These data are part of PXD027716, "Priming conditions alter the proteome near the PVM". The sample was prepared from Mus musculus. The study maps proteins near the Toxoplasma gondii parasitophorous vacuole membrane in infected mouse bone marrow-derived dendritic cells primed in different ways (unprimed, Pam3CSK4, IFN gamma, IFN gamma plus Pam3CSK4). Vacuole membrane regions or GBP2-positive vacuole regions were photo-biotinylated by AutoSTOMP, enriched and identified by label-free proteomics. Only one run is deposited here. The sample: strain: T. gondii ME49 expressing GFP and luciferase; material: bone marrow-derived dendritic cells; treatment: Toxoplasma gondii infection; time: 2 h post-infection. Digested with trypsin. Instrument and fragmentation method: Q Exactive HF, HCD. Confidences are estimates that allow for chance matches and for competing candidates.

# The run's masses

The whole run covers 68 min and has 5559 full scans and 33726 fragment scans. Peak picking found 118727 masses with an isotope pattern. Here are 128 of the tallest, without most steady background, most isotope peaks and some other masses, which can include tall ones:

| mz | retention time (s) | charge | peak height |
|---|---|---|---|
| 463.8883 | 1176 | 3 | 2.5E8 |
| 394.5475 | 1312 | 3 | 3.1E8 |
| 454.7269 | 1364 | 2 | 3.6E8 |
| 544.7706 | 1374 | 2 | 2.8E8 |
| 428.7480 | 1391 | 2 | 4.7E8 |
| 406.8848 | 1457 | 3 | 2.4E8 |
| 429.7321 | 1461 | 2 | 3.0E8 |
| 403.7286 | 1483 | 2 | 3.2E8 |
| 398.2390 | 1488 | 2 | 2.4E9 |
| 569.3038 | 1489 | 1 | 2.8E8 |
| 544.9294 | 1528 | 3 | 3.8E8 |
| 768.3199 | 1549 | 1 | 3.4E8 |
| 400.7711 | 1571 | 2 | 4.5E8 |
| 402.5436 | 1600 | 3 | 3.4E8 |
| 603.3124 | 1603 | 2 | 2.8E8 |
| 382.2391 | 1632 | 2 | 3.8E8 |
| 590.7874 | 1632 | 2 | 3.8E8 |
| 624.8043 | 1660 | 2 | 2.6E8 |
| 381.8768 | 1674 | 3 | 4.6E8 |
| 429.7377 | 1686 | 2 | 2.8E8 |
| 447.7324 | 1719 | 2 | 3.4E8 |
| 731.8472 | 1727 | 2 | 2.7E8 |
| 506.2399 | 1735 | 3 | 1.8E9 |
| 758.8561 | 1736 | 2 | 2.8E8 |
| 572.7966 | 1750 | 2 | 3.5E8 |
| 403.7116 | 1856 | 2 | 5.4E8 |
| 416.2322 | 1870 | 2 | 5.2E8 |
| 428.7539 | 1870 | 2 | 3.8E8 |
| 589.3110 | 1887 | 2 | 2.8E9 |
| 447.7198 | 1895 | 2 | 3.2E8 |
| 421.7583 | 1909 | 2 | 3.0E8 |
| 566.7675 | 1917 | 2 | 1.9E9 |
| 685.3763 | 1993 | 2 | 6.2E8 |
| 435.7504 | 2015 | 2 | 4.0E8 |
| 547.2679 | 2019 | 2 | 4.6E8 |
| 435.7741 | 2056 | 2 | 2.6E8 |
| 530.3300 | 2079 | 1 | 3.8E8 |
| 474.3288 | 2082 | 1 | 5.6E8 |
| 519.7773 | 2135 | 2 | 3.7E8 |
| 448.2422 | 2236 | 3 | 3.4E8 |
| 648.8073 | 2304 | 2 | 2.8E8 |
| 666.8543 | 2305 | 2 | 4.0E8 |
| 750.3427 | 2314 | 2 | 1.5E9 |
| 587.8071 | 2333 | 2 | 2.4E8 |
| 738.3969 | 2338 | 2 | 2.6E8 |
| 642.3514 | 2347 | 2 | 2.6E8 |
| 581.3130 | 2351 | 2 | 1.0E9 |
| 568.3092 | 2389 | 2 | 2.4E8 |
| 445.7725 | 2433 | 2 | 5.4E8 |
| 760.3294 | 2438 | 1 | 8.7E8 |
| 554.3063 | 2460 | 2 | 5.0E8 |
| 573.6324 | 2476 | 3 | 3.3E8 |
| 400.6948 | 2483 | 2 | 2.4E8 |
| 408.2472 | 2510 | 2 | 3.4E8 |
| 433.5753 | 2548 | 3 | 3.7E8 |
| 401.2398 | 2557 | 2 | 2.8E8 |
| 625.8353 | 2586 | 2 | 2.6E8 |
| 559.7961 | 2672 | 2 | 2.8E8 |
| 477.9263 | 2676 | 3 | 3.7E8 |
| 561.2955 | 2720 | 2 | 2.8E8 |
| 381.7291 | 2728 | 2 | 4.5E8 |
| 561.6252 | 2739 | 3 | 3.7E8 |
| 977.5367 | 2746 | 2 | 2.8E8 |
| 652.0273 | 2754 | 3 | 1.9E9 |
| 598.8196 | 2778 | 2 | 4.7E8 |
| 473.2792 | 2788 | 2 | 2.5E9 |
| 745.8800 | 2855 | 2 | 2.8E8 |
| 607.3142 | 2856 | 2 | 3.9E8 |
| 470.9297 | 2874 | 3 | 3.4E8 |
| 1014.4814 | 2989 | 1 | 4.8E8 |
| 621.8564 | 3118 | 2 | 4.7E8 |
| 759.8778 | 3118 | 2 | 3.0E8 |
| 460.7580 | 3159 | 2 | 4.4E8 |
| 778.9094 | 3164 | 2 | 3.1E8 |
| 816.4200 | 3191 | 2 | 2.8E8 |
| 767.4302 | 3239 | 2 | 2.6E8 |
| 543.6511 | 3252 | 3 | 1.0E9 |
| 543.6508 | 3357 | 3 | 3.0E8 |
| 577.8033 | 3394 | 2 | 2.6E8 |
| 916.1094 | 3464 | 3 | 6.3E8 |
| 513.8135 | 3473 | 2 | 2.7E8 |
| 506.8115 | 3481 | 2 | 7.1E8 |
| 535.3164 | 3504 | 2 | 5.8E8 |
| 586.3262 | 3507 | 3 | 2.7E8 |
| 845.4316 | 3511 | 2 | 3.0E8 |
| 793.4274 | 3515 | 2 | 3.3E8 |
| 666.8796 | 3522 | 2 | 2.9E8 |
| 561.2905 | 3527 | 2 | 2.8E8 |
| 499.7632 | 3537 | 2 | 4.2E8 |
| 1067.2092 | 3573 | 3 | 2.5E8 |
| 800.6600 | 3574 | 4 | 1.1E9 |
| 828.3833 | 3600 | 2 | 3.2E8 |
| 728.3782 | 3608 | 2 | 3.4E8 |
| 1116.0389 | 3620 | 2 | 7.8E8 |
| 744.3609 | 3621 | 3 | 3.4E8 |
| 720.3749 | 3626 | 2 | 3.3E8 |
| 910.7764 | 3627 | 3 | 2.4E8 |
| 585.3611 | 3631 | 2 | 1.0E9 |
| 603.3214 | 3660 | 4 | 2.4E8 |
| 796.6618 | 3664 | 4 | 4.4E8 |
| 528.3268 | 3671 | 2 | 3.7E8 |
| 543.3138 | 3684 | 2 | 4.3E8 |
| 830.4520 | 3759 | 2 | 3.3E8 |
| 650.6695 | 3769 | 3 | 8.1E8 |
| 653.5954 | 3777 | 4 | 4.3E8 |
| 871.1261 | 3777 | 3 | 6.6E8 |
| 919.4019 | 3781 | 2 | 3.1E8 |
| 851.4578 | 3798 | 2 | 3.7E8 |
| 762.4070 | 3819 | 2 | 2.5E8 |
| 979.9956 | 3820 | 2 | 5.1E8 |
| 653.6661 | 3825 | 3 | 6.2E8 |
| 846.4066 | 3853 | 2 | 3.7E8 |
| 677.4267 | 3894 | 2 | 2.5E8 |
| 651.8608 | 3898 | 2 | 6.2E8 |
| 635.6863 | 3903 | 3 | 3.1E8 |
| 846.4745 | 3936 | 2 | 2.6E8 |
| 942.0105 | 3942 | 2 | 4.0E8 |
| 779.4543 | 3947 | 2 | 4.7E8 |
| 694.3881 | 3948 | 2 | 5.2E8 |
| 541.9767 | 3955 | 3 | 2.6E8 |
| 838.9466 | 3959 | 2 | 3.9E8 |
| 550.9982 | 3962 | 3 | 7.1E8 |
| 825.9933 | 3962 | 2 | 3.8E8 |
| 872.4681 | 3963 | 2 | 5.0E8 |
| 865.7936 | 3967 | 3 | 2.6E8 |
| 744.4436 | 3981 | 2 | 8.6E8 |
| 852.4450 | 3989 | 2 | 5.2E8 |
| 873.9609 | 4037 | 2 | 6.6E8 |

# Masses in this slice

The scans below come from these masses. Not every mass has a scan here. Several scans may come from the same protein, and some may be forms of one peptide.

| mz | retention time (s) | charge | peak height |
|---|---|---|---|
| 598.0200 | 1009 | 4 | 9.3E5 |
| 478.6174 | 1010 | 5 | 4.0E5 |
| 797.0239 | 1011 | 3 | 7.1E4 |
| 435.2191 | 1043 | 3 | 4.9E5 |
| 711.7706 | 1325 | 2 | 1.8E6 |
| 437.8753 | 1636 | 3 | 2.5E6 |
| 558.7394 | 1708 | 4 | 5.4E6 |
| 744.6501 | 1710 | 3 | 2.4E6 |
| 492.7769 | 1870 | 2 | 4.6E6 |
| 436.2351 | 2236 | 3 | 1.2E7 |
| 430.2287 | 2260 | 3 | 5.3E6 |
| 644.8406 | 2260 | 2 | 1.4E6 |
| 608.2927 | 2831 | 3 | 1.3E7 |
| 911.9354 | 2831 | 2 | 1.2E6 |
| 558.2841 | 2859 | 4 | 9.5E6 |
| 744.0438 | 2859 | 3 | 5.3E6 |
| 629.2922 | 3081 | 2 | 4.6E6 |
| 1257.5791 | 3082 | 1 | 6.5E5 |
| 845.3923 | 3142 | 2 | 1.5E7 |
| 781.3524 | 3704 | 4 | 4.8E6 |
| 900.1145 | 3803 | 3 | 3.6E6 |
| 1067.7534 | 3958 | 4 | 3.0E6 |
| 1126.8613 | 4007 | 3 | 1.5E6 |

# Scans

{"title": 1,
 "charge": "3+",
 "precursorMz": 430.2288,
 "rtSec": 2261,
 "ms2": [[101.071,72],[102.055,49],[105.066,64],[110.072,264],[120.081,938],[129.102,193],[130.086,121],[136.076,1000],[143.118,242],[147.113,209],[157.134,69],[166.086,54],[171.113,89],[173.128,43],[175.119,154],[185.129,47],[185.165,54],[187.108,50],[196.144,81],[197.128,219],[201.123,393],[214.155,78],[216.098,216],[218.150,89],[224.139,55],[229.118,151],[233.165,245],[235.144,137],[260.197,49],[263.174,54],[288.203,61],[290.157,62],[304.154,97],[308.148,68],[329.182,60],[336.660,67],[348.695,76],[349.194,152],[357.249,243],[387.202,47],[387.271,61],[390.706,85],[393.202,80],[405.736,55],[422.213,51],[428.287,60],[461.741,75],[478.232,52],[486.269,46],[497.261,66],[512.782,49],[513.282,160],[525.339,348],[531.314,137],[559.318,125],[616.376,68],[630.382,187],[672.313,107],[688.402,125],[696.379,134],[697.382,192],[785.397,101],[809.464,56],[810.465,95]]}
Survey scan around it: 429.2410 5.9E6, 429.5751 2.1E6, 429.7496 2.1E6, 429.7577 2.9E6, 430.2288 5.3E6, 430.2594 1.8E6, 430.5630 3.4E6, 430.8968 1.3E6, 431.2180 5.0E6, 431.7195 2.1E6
Ranking:
1. QLYVLGHEAMK 99%
Source protein: Ubiquitin-like modifier-activating enzyme 1 (Uba1, Q02053) (or a close relative)
Fragment assignments: 101.071: a1, 102.055: immonium E, 110.072: immonium H, 129.102: y1-H2O, 130.086: y1-NH3, 136.076: immonium Y, 147.113: y1, 214.155: a2, 224.139: b2-H2O, 308.148: y5++, 336.660: y6++, 349.194: y3, 387.202: b3-H2O, 393.202: y7++, 461.741: b8-H2O++, 478.232: y4, 486.269: b4-H2O, 497.261: b9-H2O++, 672.313: y6, 785.397: y7

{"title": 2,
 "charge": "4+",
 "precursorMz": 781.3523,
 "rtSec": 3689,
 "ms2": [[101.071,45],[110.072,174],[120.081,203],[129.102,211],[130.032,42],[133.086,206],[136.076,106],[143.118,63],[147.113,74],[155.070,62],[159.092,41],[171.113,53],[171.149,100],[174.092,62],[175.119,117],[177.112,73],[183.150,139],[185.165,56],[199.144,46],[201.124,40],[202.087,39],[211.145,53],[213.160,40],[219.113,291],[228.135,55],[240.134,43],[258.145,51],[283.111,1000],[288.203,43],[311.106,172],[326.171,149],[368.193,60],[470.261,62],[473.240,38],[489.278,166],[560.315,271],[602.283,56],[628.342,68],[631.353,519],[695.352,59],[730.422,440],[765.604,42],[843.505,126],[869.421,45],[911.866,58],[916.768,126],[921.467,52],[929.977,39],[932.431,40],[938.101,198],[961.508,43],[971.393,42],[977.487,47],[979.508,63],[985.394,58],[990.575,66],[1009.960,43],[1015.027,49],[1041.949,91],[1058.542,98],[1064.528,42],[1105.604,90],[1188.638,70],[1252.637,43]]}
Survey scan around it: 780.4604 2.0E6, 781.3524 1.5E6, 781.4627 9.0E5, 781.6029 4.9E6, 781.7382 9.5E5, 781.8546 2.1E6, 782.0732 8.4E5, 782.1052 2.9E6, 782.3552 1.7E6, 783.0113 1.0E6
Ranking:
1. M(ox)YPIDFEKDDDSNFHM(ox)DFIVAASNLR 99%
Source protein: Ubiquitin-like modifier-activating enzyme 1 (Uba1, Q02053) (or a close relative)
Fragment assignments: 110.072: immonium H, 120.081: immonium F, 136.076: immonium Y, 143.118: VA-CO internal, 171.113: VA internal, 175.119: y1, 183.150: PI-CO internal, 185.165: IV-CO internal, 211.145: PI internal, 213.160: IV internal, 228.135: NL internal, 240.134: EK-H2O internal, 258.145: EK internal, 283.111: a2, 288.203: y2, 311.106: b2, 326.171: PID internal, 473.240: PIDF internal, 489.278: y4, 560.315: y5, 602.283: PIDFE internal, 631.353: y6, 695.352: y12++, 730.422: y7, 843.505: y8, 869.421: y15++, 938.101: y24+++, 990.575: y9, 1105.604: y10, 1188.638: y11-CH4SO, 1252.637: y11

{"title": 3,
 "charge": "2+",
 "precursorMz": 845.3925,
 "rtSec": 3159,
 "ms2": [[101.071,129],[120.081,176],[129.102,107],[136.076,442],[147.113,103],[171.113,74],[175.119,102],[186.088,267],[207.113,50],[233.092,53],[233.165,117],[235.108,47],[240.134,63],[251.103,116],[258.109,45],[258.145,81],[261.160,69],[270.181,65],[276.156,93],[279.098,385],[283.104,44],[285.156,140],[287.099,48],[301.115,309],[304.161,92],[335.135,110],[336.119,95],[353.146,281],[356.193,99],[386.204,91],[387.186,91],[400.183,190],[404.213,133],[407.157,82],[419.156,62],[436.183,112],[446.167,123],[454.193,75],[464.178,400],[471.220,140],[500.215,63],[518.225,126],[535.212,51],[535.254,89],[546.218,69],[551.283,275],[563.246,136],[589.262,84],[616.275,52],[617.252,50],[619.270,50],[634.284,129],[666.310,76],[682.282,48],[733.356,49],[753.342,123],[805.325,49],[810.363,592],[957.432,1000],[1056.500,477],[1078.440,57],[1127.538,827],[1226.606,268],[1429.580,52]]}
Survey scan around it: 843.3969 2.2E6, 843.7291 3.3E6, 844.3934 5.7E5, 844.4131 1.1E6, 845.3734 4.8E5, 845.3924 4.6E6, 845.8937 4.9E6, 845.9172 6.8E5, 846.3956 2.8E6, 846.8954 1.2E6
Ranking:
1. YDGQVAVFGSDFQEK 99%
Source protein: Ubiquitin-like modifier-activating enzyme 1 (Uba1, Q02053)
Fragment assignments: 101.071: immonium Q, 120.081: immonium F, 129.102: y1-H2O, 136.076: immonium Y, 147.113: y1, 171.113: VA internal, 186.088: GQ internal, 251.103: a2, 258.109: QE internal, 258.145: y2-H2O, 270.181: VAV internal, 276.156: y2, 279.098: b2, 285.156: GQV internal, 301.115: DGQ internal, 336.119: b3, 356.193: GQVA internal, 386.204: y3-H2O, 387.186: y3-NH3, 400.183: DGQV internal, 404.213: y3, 407.157: FGSD internal, 436.183: a4, 446.167: b4-H2O, 464.178: b4, 535.254: a5, 546.218: b5-NH3, 551.283: y4, 563.246: b5, 616.275: b6-H2O, 617.252: b6-NH3, 634.284: b6, 666.310: y5, 733.356: b7, 753.342: y6, 810.363: y7, 957.432: y8, 1056.500: y9, 1127.538: y10, 1226.606: y11

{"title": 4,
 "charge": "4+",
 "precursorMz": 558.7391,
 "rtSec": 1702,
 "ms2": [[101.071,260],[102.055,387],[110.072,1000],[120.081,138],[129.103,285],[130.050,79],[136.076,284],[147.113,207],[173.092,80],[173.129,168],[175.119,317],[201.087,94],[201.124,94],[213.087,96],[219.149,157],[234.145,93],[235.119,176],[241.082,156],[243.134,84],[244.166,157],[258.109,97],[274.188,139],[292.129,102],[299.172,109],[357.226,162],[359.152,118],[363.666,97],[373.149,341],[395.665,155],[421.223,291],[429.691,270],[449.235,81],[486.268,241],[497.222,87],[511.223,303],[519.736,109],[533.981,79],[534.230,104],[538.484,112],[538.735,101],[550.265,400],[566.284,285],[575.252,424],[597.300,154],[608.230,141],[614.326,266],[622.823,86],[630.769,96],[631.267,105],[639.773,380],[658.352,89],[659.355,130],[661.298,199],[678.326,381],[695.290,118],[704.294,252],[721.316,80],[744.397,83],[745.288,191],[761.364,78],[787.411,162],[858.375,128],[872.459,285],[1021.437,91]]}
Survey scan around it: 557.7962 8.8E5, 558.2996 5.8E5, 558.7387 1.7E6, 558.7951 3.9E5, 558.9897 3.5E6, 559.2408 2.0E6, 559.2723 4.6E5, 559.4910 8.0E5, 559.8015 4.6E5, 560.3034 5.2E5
Ranking:
1. HPEEDHLYQEEM(ox)QEM(ox)VR 99%
Source protein: Nitric oxide synthase, inducible (Nos2, P29477)
Fragment assignments: 101.071: immonium Q, 102.055: immonium E, 110.072: immonium H, 136.076: immonium Y, 175.119: y1, 235.119: b2, 258.109: QE internal, 274.188: y2, 292.129: YQ internal, 357.226: y3-CH4SO, 373.149: b6++, 421.223: y3, 429.691: b7++, 486.268: y4-CH4SO, 511.223: b8++, 550.265: y4, 575.252: b9++, 608.230: b5, 614.326: y5-CH4SO, 630.769: b10-H2O++, 631.267: b10-H2O++ iso1, 639.773: b10++, 661.298: y5-NH3, 678.326: y5, 695.290: b11-H2O++, 704.294: b11++, 721.316: PEEDHL internal, 745.288: b6, 761.364: y6-CH4SO, 858.375: b7, 1021.437: b8

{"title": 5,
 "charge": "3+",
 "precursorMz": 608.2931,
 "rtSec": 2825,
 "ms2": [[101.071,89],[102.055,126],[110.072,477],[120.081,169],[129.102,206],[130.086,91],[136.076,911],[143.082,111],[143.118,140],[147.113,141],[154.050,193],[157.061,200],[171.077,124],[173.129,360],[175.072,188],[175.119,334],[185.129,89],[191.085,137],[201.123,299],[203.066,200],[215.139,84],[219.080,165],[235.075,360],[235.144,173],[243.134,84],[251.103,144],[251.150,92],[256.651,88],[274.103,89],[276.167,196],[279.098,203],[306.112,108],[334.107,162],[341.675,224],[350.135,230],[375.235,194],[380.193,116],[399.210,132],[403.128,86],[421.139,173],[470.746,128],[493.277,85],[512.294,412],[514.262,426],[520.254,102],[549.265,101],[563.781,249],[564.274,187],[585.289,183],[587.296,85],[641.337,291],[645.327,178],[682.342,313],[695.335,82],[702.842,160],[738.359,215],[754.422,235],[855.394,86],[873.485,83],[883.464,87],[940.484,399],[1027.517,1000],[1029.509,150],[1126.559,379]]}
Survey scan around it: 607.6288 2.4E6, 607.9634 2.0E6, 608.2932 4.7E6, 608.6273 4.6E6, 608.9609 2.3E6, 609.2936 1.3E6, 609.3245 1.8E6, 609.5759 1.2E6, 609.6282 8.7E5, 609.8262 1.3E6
Ranking:
1. ISM(ox)ADYVSGELEHVTR 99%
Source protein: ATP-dependent 6-phosphofructokinase, liver type (Pfkl, P12382)
Fragment assignments: 102.055: immonium E, 110.072: immonium H, 136.076: immonium Y, 173.129: a2, 175.119: y1, 191.085: M(ox)A-CO internal, 201.123: b2, 215.139: EL-CO internal, 219.080: M(ox)A internal, 235.075: SM(ox) internal, 243.134: EL internal, 251.103: DY-CO internal, 256.651: y4++, 274.103: SGE internal, 276.167: y2, 279.098: DY internal, 306.112: SM(ox)A internal, 334.107: M(ox)AD internal, 350.135: ADY internal, 375.235: y3, 380.193: LEH internal, 421.139: SM(ox)AD internal, 470.746: y8++, 512.294: y4, 514.262: y9++, 641.337: y5, 645.327: y11++, 702.842: y12++, 738.359: y13++, 754.422: y6, 855.394: y15++, 883.464: y7, 940.484: y8, 1027.517: y9

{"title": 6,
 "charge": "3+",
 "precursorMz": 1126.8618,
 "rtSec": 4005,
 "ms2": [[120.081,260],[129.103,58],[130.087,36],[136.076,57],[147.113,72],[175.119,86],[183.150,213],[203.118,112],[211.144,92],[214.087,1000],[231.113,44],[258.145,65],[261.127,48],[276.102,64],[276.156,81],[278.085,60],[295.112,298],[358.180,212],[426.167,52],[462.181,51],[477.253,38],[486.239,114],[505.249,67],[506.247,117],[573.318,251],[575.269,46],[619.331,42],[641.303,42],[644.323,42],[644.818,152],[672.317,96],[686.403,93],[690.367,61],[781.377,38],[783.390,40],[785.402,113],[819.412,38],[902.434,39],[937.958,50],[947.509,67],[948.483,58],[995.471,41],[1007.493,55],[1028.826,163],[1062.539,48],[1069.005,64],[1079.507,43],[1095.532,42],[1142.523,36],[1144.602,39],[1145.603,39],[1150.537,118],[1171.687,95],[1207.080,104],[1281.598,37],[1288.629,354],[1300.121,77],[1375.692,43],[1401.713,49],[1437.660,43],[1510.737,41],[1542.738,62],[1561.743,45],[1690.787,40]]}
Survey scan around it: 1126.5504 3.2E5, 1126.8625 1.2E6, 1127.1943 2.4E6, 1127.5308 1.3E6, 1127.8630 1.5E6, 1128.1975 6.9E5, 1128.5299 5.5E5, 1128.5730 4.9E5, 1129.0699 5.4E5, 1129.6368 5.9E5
Ranking:
1. FM(ox)PIM(ox)QWLYFDALEC(cam)LPEDKEALTEEK 99%
Source protein: Ubiquitin-like modifier-activating enzyme 1 (Uba1, Q02053)
Fragment assignments: 120.081: immonium F, 129.103: y1-H2O, 130.087: y1-NH3, 136.076: immonium Y, 147.113: y1, 183.150: PI-CO internal, 211.144: PI internal, 231.113: b2-CH4SO, 258.145: y2-H2O, 261.127: IM(ox) internal, 276.102: M(ox)Q internal, 276.156: y2, 295.112: b2, 358.180: M(ox)PI internal, 426.167: YFD internal, 462.181: M(ox)QW internal, 477.253: a4, 486.239: PIM(ox)Q internal, 505.249: b4, 506.247: y4, 575.269: IM(ox)QW internal, 619.331: y5, 644.818: y11++, 672.317: PIM(ox)QW internal, 690.367: y6, 781.377: y13++, 785.402: PIM(ox)QWL internal, 819.412: y7, 902.434: y15++, 937.958: y16++, 947.509: y8, 995.471: y17++, 1028.826: y25+++, 1062.539: y9, 1069.005: y18++, 1079.507: b8, 1150.537: y19++, 1207.080: y20++, 1288.629: y11, 1300.121: y21++, 1401.713: y12, 1437.660: y23++, 1510.737: y25-CH4SO++, 1542.738: y25++, 1561.743: y13, 1690.787: y14

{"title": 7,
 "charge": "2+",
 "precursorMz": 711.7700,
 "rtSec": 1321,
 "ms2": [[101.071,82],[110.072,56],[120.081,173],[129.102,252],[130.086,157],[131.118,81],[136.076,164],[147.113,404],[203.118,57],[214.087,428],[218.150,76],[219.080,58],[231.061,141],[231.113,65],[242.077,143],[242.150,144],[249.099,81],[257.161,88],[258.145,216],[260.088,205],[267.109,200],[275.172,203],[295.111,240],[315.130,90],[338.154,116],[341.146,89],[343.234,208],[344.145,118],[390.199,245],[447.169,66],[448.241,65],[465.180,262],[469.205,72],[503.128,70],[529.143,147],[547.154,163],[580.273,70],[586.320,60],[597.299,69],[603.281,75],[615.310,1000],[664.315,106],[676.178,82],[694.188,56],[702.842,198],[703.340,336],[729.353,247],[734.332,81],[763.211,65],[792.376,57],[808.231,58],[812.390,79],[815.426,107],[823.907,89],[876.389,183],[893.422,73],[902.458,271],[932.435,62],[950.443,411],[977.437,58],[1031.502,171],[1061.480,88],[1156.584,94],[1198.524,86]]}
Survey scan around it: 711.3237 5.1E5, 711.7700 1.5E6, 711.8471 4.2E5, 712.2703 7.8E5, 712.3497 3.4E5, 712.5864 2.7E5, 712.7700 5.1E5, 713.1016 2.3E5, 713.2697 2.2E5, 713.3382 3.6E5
Ranking: none found

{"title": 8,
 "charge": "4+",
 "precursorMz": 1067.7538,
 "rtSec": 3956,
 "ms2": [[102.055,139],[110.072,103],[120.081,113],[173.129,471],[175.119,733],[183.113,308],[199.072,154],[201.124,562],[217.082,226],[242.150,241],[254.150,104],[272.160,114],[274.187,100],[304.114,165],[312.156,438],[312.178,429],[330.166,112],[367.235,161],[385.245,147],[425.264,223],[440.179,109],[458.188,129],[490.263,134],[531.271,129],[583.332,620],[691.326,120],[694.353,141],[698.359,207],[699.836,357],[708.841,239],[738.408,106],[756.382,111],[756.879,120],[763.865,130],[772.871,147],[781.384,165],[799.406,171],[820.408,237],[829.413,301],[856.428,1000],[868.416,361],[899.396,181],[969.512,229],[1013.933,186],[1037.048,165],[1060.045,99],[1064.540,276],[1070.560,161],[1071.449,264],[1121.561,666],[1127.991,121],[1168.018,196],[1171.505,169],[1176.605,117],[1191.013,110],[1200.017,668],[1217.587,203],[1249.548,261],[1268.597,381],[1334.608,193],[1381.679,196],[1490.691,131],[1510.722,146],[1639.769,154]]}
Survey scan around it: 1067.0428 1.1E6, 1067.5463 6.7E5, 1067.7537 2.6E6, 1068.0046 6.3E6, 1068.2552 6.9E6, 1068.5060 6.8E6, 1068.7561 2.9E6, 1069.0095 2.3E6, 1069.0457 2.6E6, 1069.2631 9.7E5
Ranking:
1. ISESTAQNYAHLTIAGLVGSIDNDFC(cam)GTDM(ox)TIGTDSALHR 99%
Source protein: ATP-dependent 6-phosphofructokinase, liver type (Pfkl, P12382)
Fragment assignments: 102.055: immonium E, 110.072: immonium H, 120.081: immonium F, 173.129: a2, 175.119: y1, 183.113: b2-H2O, 199.072: SE-H2O internal, 201.124: b2, 217.082: SE internal, 242.150: IAG internal, 254.150: TIG-H2O internal, 272.160: TIG internal, 304.114: SES internal, 312.156: b3-H2O, 312.178: y2, 330.166: b3, 425.264: y3, 458.188: IDND internal, 583.332: y5, 698.359: y6, 699.836: b13-H2O++, 708.841: b13++, 756.382: b14-H2O++, 756.879: b14-H2O++ iso1, 799.406: y7, 820.408: b16-H2O++, 829.413: b16++, 856.428: y8, 899.396: y16++, 969.512: y9, 1013.933: y18++, 1070.560: y10, 1071.449: y19++, 1127.991: y20++, 1168.018: y22-CH4SO++, 1171.505: y21++, 1191.013: y22-H2O++, 1200.017: y22++, 1217.587: y11, 1249.548: y23++, 1334.608: y25++, 1490.691: y14

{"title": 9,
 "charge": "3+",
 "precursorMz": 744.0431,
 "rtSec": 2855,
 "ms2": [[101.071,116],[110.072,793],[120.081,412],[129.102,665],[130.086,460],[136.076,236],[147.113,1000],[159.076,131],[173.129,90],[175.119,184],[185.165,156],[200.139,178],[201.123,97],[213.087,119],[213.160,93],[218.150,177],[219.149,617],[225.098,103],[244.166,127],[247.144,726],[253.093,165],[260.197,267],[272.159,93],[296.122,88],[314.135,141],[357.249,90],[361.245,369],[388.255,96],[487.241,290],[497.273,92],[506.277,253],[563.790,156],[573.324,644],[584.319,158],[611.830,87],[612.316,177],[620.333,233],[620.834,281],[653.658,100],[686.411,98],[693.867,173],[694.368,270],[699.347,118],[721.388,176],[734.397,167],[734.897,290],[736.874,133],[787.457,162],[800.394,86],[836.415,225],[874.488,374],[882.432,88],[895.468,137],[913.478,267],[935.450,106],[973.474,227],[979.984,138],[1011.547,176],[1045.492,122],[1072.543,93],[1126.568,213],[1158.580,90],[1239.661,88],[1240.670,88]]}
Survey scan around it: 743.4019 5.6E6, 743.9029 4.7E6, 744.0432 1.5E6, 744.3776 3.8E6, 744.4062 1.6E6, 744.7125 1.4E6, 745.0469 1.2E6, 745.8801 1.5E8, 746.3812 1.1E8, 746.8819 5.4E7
Ranking:
1. TGISEGHTVYIVHDGFEGLAK 99%
Source protein: ATP-dependent 6-phosphofructokinase, liver type (Pfkl, P12382)
Fragment assignments: 110.072: immonium H, 120.081: immonium F, 129.102: y1-H2O, 130.086: y1-NH3, 136.076: immonium Y, 147.113: y1, 159.076: b2, 200.139: y2-H2O, 201.123: y2-NH3, 218.150: y2, 244.166: a3, 272.159: b3, 388.255: y4, 487.241: y9++, 653.658: y18+++, 721.388: y7, 836.415: y8, 882.432: b9, 973.474: y9, 979.984: y18++, 1045.492: b10, 1072.543: y10, 1158.580: b11
Probable co-eluting peptide: VFLDHSTLPDTLK (2+, m/z 743.40): 247.144: b2, 260.197: y2, 361.245: y3, 573.324: y5, 612.316: b5, 686.411: y6, 699.347: b6, 787.457: y7, 800.394: b7, 874.488: y8, 913.478: b8, 1011.547: y9, 1126.568: y10, 1239.661: y11

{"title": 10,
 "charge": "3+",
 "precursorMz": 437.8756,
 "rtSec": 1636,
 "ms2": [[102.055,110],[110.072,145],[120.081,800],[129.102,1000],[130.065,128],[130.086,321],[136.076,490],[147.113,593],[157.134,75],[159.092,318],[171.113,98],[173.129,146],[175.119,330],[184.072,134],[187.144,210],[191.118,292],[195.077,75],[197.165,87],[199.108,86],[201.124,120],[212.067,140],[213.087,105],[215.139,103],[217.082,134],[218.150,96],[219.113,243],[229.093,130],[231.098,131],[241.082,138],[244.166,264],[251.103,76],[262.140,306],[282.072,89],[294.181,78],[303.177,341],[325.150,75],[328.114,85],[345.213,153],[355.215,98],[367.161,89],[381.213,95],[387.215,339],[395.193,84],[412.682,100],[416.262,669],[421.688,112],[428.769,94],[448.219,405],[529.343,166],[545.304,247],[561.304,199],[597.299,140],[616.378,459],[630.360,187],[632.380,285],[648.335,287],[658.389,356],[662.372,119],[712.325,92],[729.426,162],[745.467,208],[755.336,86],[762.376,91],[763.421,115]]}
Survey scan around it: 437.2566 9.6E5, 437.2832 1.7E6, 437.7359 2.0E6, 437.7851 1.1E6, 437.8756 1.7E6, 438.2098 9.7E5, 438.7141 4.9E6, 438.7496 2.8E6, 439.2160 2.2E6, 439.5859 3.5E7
Ranking:
1. KSHDYNWSFK 90%
Source protein: Serine palmitoyltransferase 2 (Sptlc2, P97363)
Fragment assignments: 110.072: immonium H, 120.081: immonium F, 129.102: y1-H2O, 130.086: y1-NH3, 136.076: immonium Y, 147.113: y1, 159.092: immonium W, 199.108: b2-NH3, 294.181: y2, 381.213: y3
Probable co-eluting peptide: NNSLWDK (2+, m/z 438.71): 229.093: b2, 262.140: y2, 448.219: y3, 561.304: y4, 648.335: y5, 762.376: y6

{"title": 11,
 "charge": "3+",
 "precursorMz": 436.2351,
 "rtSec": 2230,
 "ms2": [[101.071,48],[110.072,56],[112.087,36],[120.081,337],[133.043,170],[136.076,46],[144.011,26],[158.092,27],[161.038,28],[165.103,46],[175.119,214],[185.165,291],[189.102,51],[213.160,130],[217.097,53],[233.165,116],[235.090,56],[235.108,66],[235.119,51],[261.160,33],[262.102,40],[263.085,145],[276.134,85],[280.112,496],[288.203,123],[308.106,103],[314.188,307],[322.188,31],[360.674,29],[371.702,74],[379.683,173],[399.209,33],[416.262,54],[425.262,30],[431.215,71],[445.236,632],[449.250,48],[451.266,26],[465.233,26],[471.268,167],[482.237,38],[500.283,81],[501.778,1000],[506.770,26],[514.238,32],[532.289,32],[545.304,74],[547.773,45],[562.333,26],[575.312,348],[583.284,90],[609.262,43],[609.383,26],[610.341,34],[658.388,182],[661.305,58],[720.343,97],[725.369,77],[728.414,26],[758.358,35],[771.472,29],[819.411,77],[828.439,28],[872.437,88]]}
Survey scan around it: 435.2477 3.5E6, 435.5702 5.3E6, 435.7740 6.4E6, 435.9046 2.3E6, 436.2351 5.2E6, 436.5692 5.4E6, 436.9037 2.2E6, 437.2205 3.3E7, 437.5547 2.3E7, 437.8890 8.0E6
Ranking:
1. VLFQVHTGYSR 99%
Source protein: Nitric oxide synthase, inducible (Nos2, P29477)
Fragment assignments: 101.071: immonium Q, 110.072: immonium H, 112.087: immonium R-NH3, 120.081: immonium F, 136.076: immonium Y, 158.092: y1-NH3, 175.119: y1, 185.165: a2, 213.160: b2, 360.674: y6++, 465.233: y8-H2O++, 482.237: y4, 547.773: y9++, 583.284: y5, 720.343: y6, 819.411: y7

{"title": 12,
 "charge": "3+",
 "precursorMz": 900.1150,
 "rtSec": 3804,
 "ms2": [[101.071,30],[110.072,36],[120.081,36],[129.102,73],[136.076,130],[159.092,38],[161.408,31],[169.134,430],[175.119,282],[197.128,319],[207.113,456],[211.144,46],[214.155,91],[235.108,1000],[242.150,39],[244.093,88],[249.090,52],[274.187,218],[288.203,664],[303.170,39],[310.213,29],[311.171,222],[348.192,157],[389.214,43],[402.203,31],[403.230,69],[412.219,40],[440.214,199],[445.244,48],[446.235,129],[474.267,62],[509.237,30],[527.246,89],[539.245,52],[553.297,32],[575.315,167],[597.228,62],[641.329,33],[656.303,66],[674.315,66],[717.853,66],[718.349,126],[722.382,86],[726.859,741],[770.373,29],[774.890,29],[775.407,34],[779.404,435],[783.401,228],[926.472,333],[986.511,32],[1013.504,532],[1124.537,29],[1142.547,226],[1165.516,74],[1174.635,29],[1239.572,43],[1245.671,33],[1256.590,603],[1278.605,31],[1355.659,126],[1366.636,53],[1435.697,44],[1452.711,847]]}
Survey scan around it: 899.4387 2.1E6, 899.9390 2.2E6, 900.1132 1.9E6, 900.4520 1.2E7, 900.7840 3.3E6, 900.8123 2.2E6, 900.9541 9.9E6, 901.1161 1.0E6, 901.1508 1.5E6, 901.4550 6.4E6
Ranking:
1. QLANEVLSVLHGEQGHLYIC(triox)GDVR 40%
2. another sequence or form 60%
Source protein: Nitric oxide synthase, inducible (Nos2, P29477), if the peptide is right
Fragment assignments: 101.071: a1, 110.072: immonium H, 136.076: immonium Y, 175.119: y1, 214.155: a2, 242.150: b2, 274.187: y2, 389.214: y3, 446.235: y4, 539.245: b5-NH3, 597.228: y5, 779.404: b15-H2O++

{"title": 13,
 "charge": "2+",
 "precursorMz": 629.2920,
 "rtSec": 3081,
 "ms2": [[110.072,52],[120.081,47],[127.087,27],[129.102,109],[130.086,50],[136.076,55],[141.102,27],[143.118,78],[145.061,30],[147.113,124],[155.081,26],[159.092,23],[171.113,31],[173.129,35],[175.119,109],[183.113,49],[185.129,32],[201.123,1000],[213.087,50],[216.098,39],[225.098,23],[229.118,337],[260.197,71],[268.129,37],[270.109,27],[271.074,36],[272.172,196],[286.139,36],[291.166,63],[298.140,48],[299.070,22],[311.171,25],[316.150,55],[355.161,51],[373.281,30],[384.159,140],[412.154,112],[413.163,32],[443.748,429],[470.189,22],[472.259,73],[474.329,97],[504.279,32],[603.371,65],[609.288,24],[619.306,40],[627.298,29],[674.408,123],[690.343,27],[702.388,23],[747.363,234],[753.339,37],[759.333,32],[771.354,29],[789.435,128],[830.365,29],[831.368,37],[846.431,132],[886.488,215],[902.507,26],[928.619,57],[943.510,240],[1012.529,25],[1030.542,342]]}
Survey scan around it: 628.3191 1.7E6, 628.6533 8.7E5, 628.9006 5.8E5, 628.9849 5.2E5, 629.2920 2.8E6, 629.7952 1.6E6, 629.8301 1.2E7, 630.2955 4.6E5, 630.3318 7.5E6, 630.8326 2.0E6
Ranking:
1. C(triox)FIVGADNVGSK 85%
2. another sequence or form 15%
Source protein: Large ribosomal subunit protein uL10 (Rplp0, P14869)
Fragment assignments: 120.081: immonium F, 129.102: y1-H2O, 130.086: y1-NH3, 147.113: y1, 271.074: a2, 291.166: y3, 299.070: b2, 384.159: a3, 412.154: b3, 504.279: y5, 619.306: y6, 690.343: y7, 747.363: y8, 846.431: y9

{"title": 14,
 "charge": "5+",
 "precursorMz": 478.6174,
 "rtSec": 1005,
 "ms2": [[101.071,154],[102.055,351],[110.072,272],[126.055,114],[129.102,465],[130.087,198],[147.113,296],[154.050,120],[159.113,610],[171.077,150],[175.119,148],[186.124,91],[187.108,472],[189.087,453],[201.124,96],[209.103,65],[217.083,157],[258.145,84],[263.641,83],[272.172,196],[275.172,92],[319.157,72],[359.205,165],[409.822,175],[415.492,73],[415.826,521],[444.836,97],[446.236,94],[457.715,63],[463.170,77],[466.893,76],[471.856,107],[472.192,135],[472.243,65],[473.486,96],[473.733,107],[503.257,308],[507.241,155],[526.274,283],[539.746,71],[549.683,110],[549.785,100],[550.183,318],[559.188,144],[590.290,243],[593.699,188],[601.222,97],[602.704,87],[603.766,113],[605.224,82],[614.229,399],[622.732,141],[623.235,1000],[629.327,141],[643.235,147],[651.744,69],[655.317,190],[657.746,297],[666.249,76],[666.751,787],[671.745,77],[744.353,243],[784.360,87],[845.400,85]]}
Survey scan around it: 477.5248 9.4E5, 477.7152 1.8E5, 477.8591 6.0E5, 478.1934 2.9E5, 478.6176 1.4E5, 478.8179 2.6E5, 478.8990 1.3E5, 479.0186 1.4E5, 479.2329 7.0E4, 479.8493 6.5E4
Ranking:
1. SEGKEDVDKM(ox)QVDQEEGGHQK 90%
Source protein: Heat shock 70 kDa protein 4L (Hspa4l, P48722)
Fragment assignments: 101.071: immonium Q, 102.055: immonium E, 110.072: immonium H, 129.102: y1-H2O, 130.087: y1-NH3, 147.113: y1, 189.087: a2, 217.083: b2, 258.145: y2-NH3, 263.641: y5++, 275.172: y2, 319.157: y6-H2O++, 526.274: y5, 655.317: y6, 784.360: y7

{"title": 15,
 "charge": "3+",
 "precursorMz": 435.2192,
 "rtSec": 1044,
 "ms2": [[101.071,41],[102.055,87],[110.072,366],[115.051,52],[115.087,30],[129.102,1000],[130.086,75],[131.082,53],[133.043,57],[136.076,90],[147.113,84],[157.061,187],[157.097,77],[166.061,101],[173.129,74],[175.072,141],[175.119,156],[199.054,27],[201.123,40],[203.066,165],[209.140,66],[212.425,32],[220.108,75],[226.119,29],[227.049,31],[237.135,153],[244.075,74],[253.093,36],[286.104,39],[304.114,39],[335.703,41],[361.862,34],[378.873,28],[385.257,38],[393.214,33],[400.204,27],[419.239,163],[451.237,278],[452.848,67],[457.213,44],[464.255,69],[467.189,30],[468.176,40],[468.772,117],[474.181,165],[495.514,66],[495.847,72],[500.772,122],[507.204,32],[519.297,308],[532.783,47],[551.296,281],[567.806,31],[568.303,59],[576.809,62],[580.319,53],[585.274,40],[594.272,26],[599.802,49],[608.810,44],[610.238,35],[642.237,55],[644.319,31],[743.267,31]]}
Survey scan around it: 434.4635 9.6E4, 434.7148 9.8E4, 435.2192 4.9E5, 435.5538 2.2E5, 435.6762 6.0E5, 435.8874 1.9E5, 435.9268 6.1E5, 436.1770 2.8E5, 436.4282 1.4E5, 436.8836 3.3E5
Ranking:
1. SDTVTRPGPAM(ox)R 99%
Source protein: L-threonine aldolase (Tha1, Q6XPS7)
Fragment assignments: 175.072: a2, 175.119: y1, 203.066: b2, 226.119: GPA internal, 286.104: b3-H2O, 304.114: b3, 419.239: y8-CH4SO++, 451.237: y8++, 468.772: y9-CH4SO++, 500.772: y9++, 519.297: y10-CH4SO++, 551.296: y10++, 576.809: y11-CH4SO++, 580.319: y6-CH4SO, 599.802: y11-H2O++, 608.810: y11++, 644.319: y6

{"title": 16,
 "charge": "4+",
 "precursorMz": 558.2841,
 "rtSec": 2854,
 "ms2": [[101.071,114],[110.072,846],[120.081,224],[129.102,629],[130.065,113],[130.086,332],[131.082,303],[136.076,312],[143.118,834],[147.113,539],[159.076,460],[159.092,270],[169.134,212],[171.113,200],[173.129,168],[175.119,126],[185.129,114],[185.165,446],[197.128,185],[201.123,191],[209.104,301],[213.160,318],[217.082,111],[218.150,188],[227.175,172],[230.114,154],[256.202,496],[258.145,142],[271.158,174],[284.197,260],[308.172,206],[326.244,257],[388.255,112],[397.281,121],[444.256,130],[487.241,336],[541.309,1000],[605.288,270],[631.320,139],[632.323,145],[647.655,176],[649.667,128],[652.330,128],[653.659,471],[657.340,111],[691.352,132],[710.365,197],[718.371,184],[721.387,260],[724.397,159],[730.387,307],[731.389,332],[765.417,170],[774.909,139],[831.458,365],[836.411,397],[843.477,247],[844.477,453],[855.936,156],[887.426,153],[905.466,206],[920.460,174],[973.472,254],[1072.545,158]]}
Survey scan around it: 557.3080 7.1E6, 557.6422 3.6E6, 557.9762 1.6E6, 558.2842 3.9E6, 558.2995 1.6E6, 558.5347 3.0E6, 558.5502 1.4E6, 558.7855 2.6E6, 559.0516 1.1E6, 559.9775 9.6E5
The same neutral mass as scan 9, at another charge and at about the same time. Shared peaks include that scan's y2, y4, y7, y8, y9, y9++, y10 and y18+++.
Ranking:
1. TGISEGHTVYIVHDGFEGLAK 99%
Source protein: ATP-dependent 6-phosphofructokinase, liver type (Pfkl, P12382)
Fragment assignments: 110.072: immonium H, 120.081: immonium F, 129.102: y1-H2O, 130.086: y1-NH3, 131.082: a2, 136.076: immonium Y, 147.113: y1, 159.076: b2, 201.123: y2-NH3, 218.150: y2, 258.145: GIS internal, 388.255: y4, 487.241: y9++, 653.659: y18+++, 691.352: y19+++, 710.365: y20+++, 721.387: y7, 774.909: y14++, 836.411: y8, 973.472: y9, 1072.545: y10

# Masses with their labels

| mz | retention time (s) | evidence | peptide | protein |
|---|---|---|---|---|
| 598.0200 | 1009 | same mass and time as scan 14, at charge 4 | SEGKEDVDKM(ox)QVDQEEGGHQK | Hspa4l |
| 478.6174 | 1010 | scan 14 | SEGKEDVDKM(ox)QVDQEEGGHQK | Hspa4l |
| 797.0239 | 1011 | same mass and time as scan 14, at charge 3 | SEGKEDVDKM(ox)QVDQEEGGHQK | Hspa4l |
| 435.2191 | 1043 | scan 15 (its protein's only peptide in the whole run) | SDTVTRPGPAM(ox)R | Tha1 (rests on one peptide) |
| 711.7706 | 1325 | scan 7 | unknown | - |
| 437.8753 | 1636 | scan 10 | KSHDYNWSFK | Sptlc2 |
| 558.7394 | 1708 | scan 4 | HPEEDHLYQEEM(ox)QEM(ox)VR | Nos2 |
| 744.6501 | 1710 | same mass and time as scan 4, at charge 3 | HPEEDHLYQEEM(ox)QEM(ox)VR | Nos2 |
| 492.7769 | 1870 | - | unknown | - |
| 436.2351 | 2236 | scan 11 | VLFQVHTGYSR | Nos2 |
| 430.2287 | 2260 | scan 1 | QLYVLGHEAMK | Uba1 (or a close relative) |
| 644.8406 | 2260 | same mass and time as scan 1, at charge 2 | QLYVLGHEAMK | Uba1 (or a close relative) |
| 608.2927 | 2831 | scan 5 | ISM(ox)ADYVSGELEHVTR | Pfkl |
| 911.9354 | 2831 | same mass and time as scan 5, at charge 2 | ISM(ox)ADYVSGELEHVTR | Pfkl |
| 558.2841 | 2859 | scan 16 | TGISEGHTVYIVHDGFEGLAK | Pfkl |
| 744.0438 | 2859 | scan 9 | TGISEGHTVYIVHDGFEGLAK | Pfkl |
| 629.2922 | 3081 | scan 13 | C(triox)FIVGADNVGSK | Rplp0 |
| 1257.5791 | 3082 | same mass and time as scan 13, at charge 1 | C(triox)FIVGADNVGSK | Rplp0 |
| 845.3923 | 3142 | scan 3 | YDGQVAVFGSDFQEK | Uba1 |
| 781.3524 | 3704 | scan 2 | M(ox)YPIDFEKDDDSNFHM(ox)DFIVAASNLR | Uba1 (or a close relative) |
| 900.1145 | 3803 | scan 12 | QLANEVLSVLHGEQGHLYIC(triox)GDVR (only a guess) | Nos2, if the peptide is right |
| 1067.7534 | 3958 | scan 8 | ISESTAQNYAHLTIAGLVGSIDNDFC(cam)GTDM(ox)TIGTDSALHR | Pfkl |
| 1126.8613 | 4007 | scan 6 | FM(ox)PIM(ox)QWLYFDALEC(cam)LPEDKEALTEEK | Uba1 |

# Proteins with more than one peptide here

- Scans 1, 2, 3 and 6: 4 peptides of Ubiquitin-like modifier-activating enzyme 1 (Uba1, Q02053). These scans cover residues 58-68, 417-443, 451-465 and 844-869 of its 1058 residues. 2 of the peptides could also come from a close relative.
- Scans 4 and 11: 2 peptides of Nitric oxide synthase, inducible (Nos2, P29477). These scans cover residues 1012-1028 and 1031-1041 of its 1144 residues. Scan 12 may belong here too.
- Scans 5, 8, 9 and 16: 3 peptides of ATP-dependent 6-phosphofructokinase, liver type (Pfkl, P12382). These scans cover residues 145-184, 424-444 and 756-771 of its 780 residues.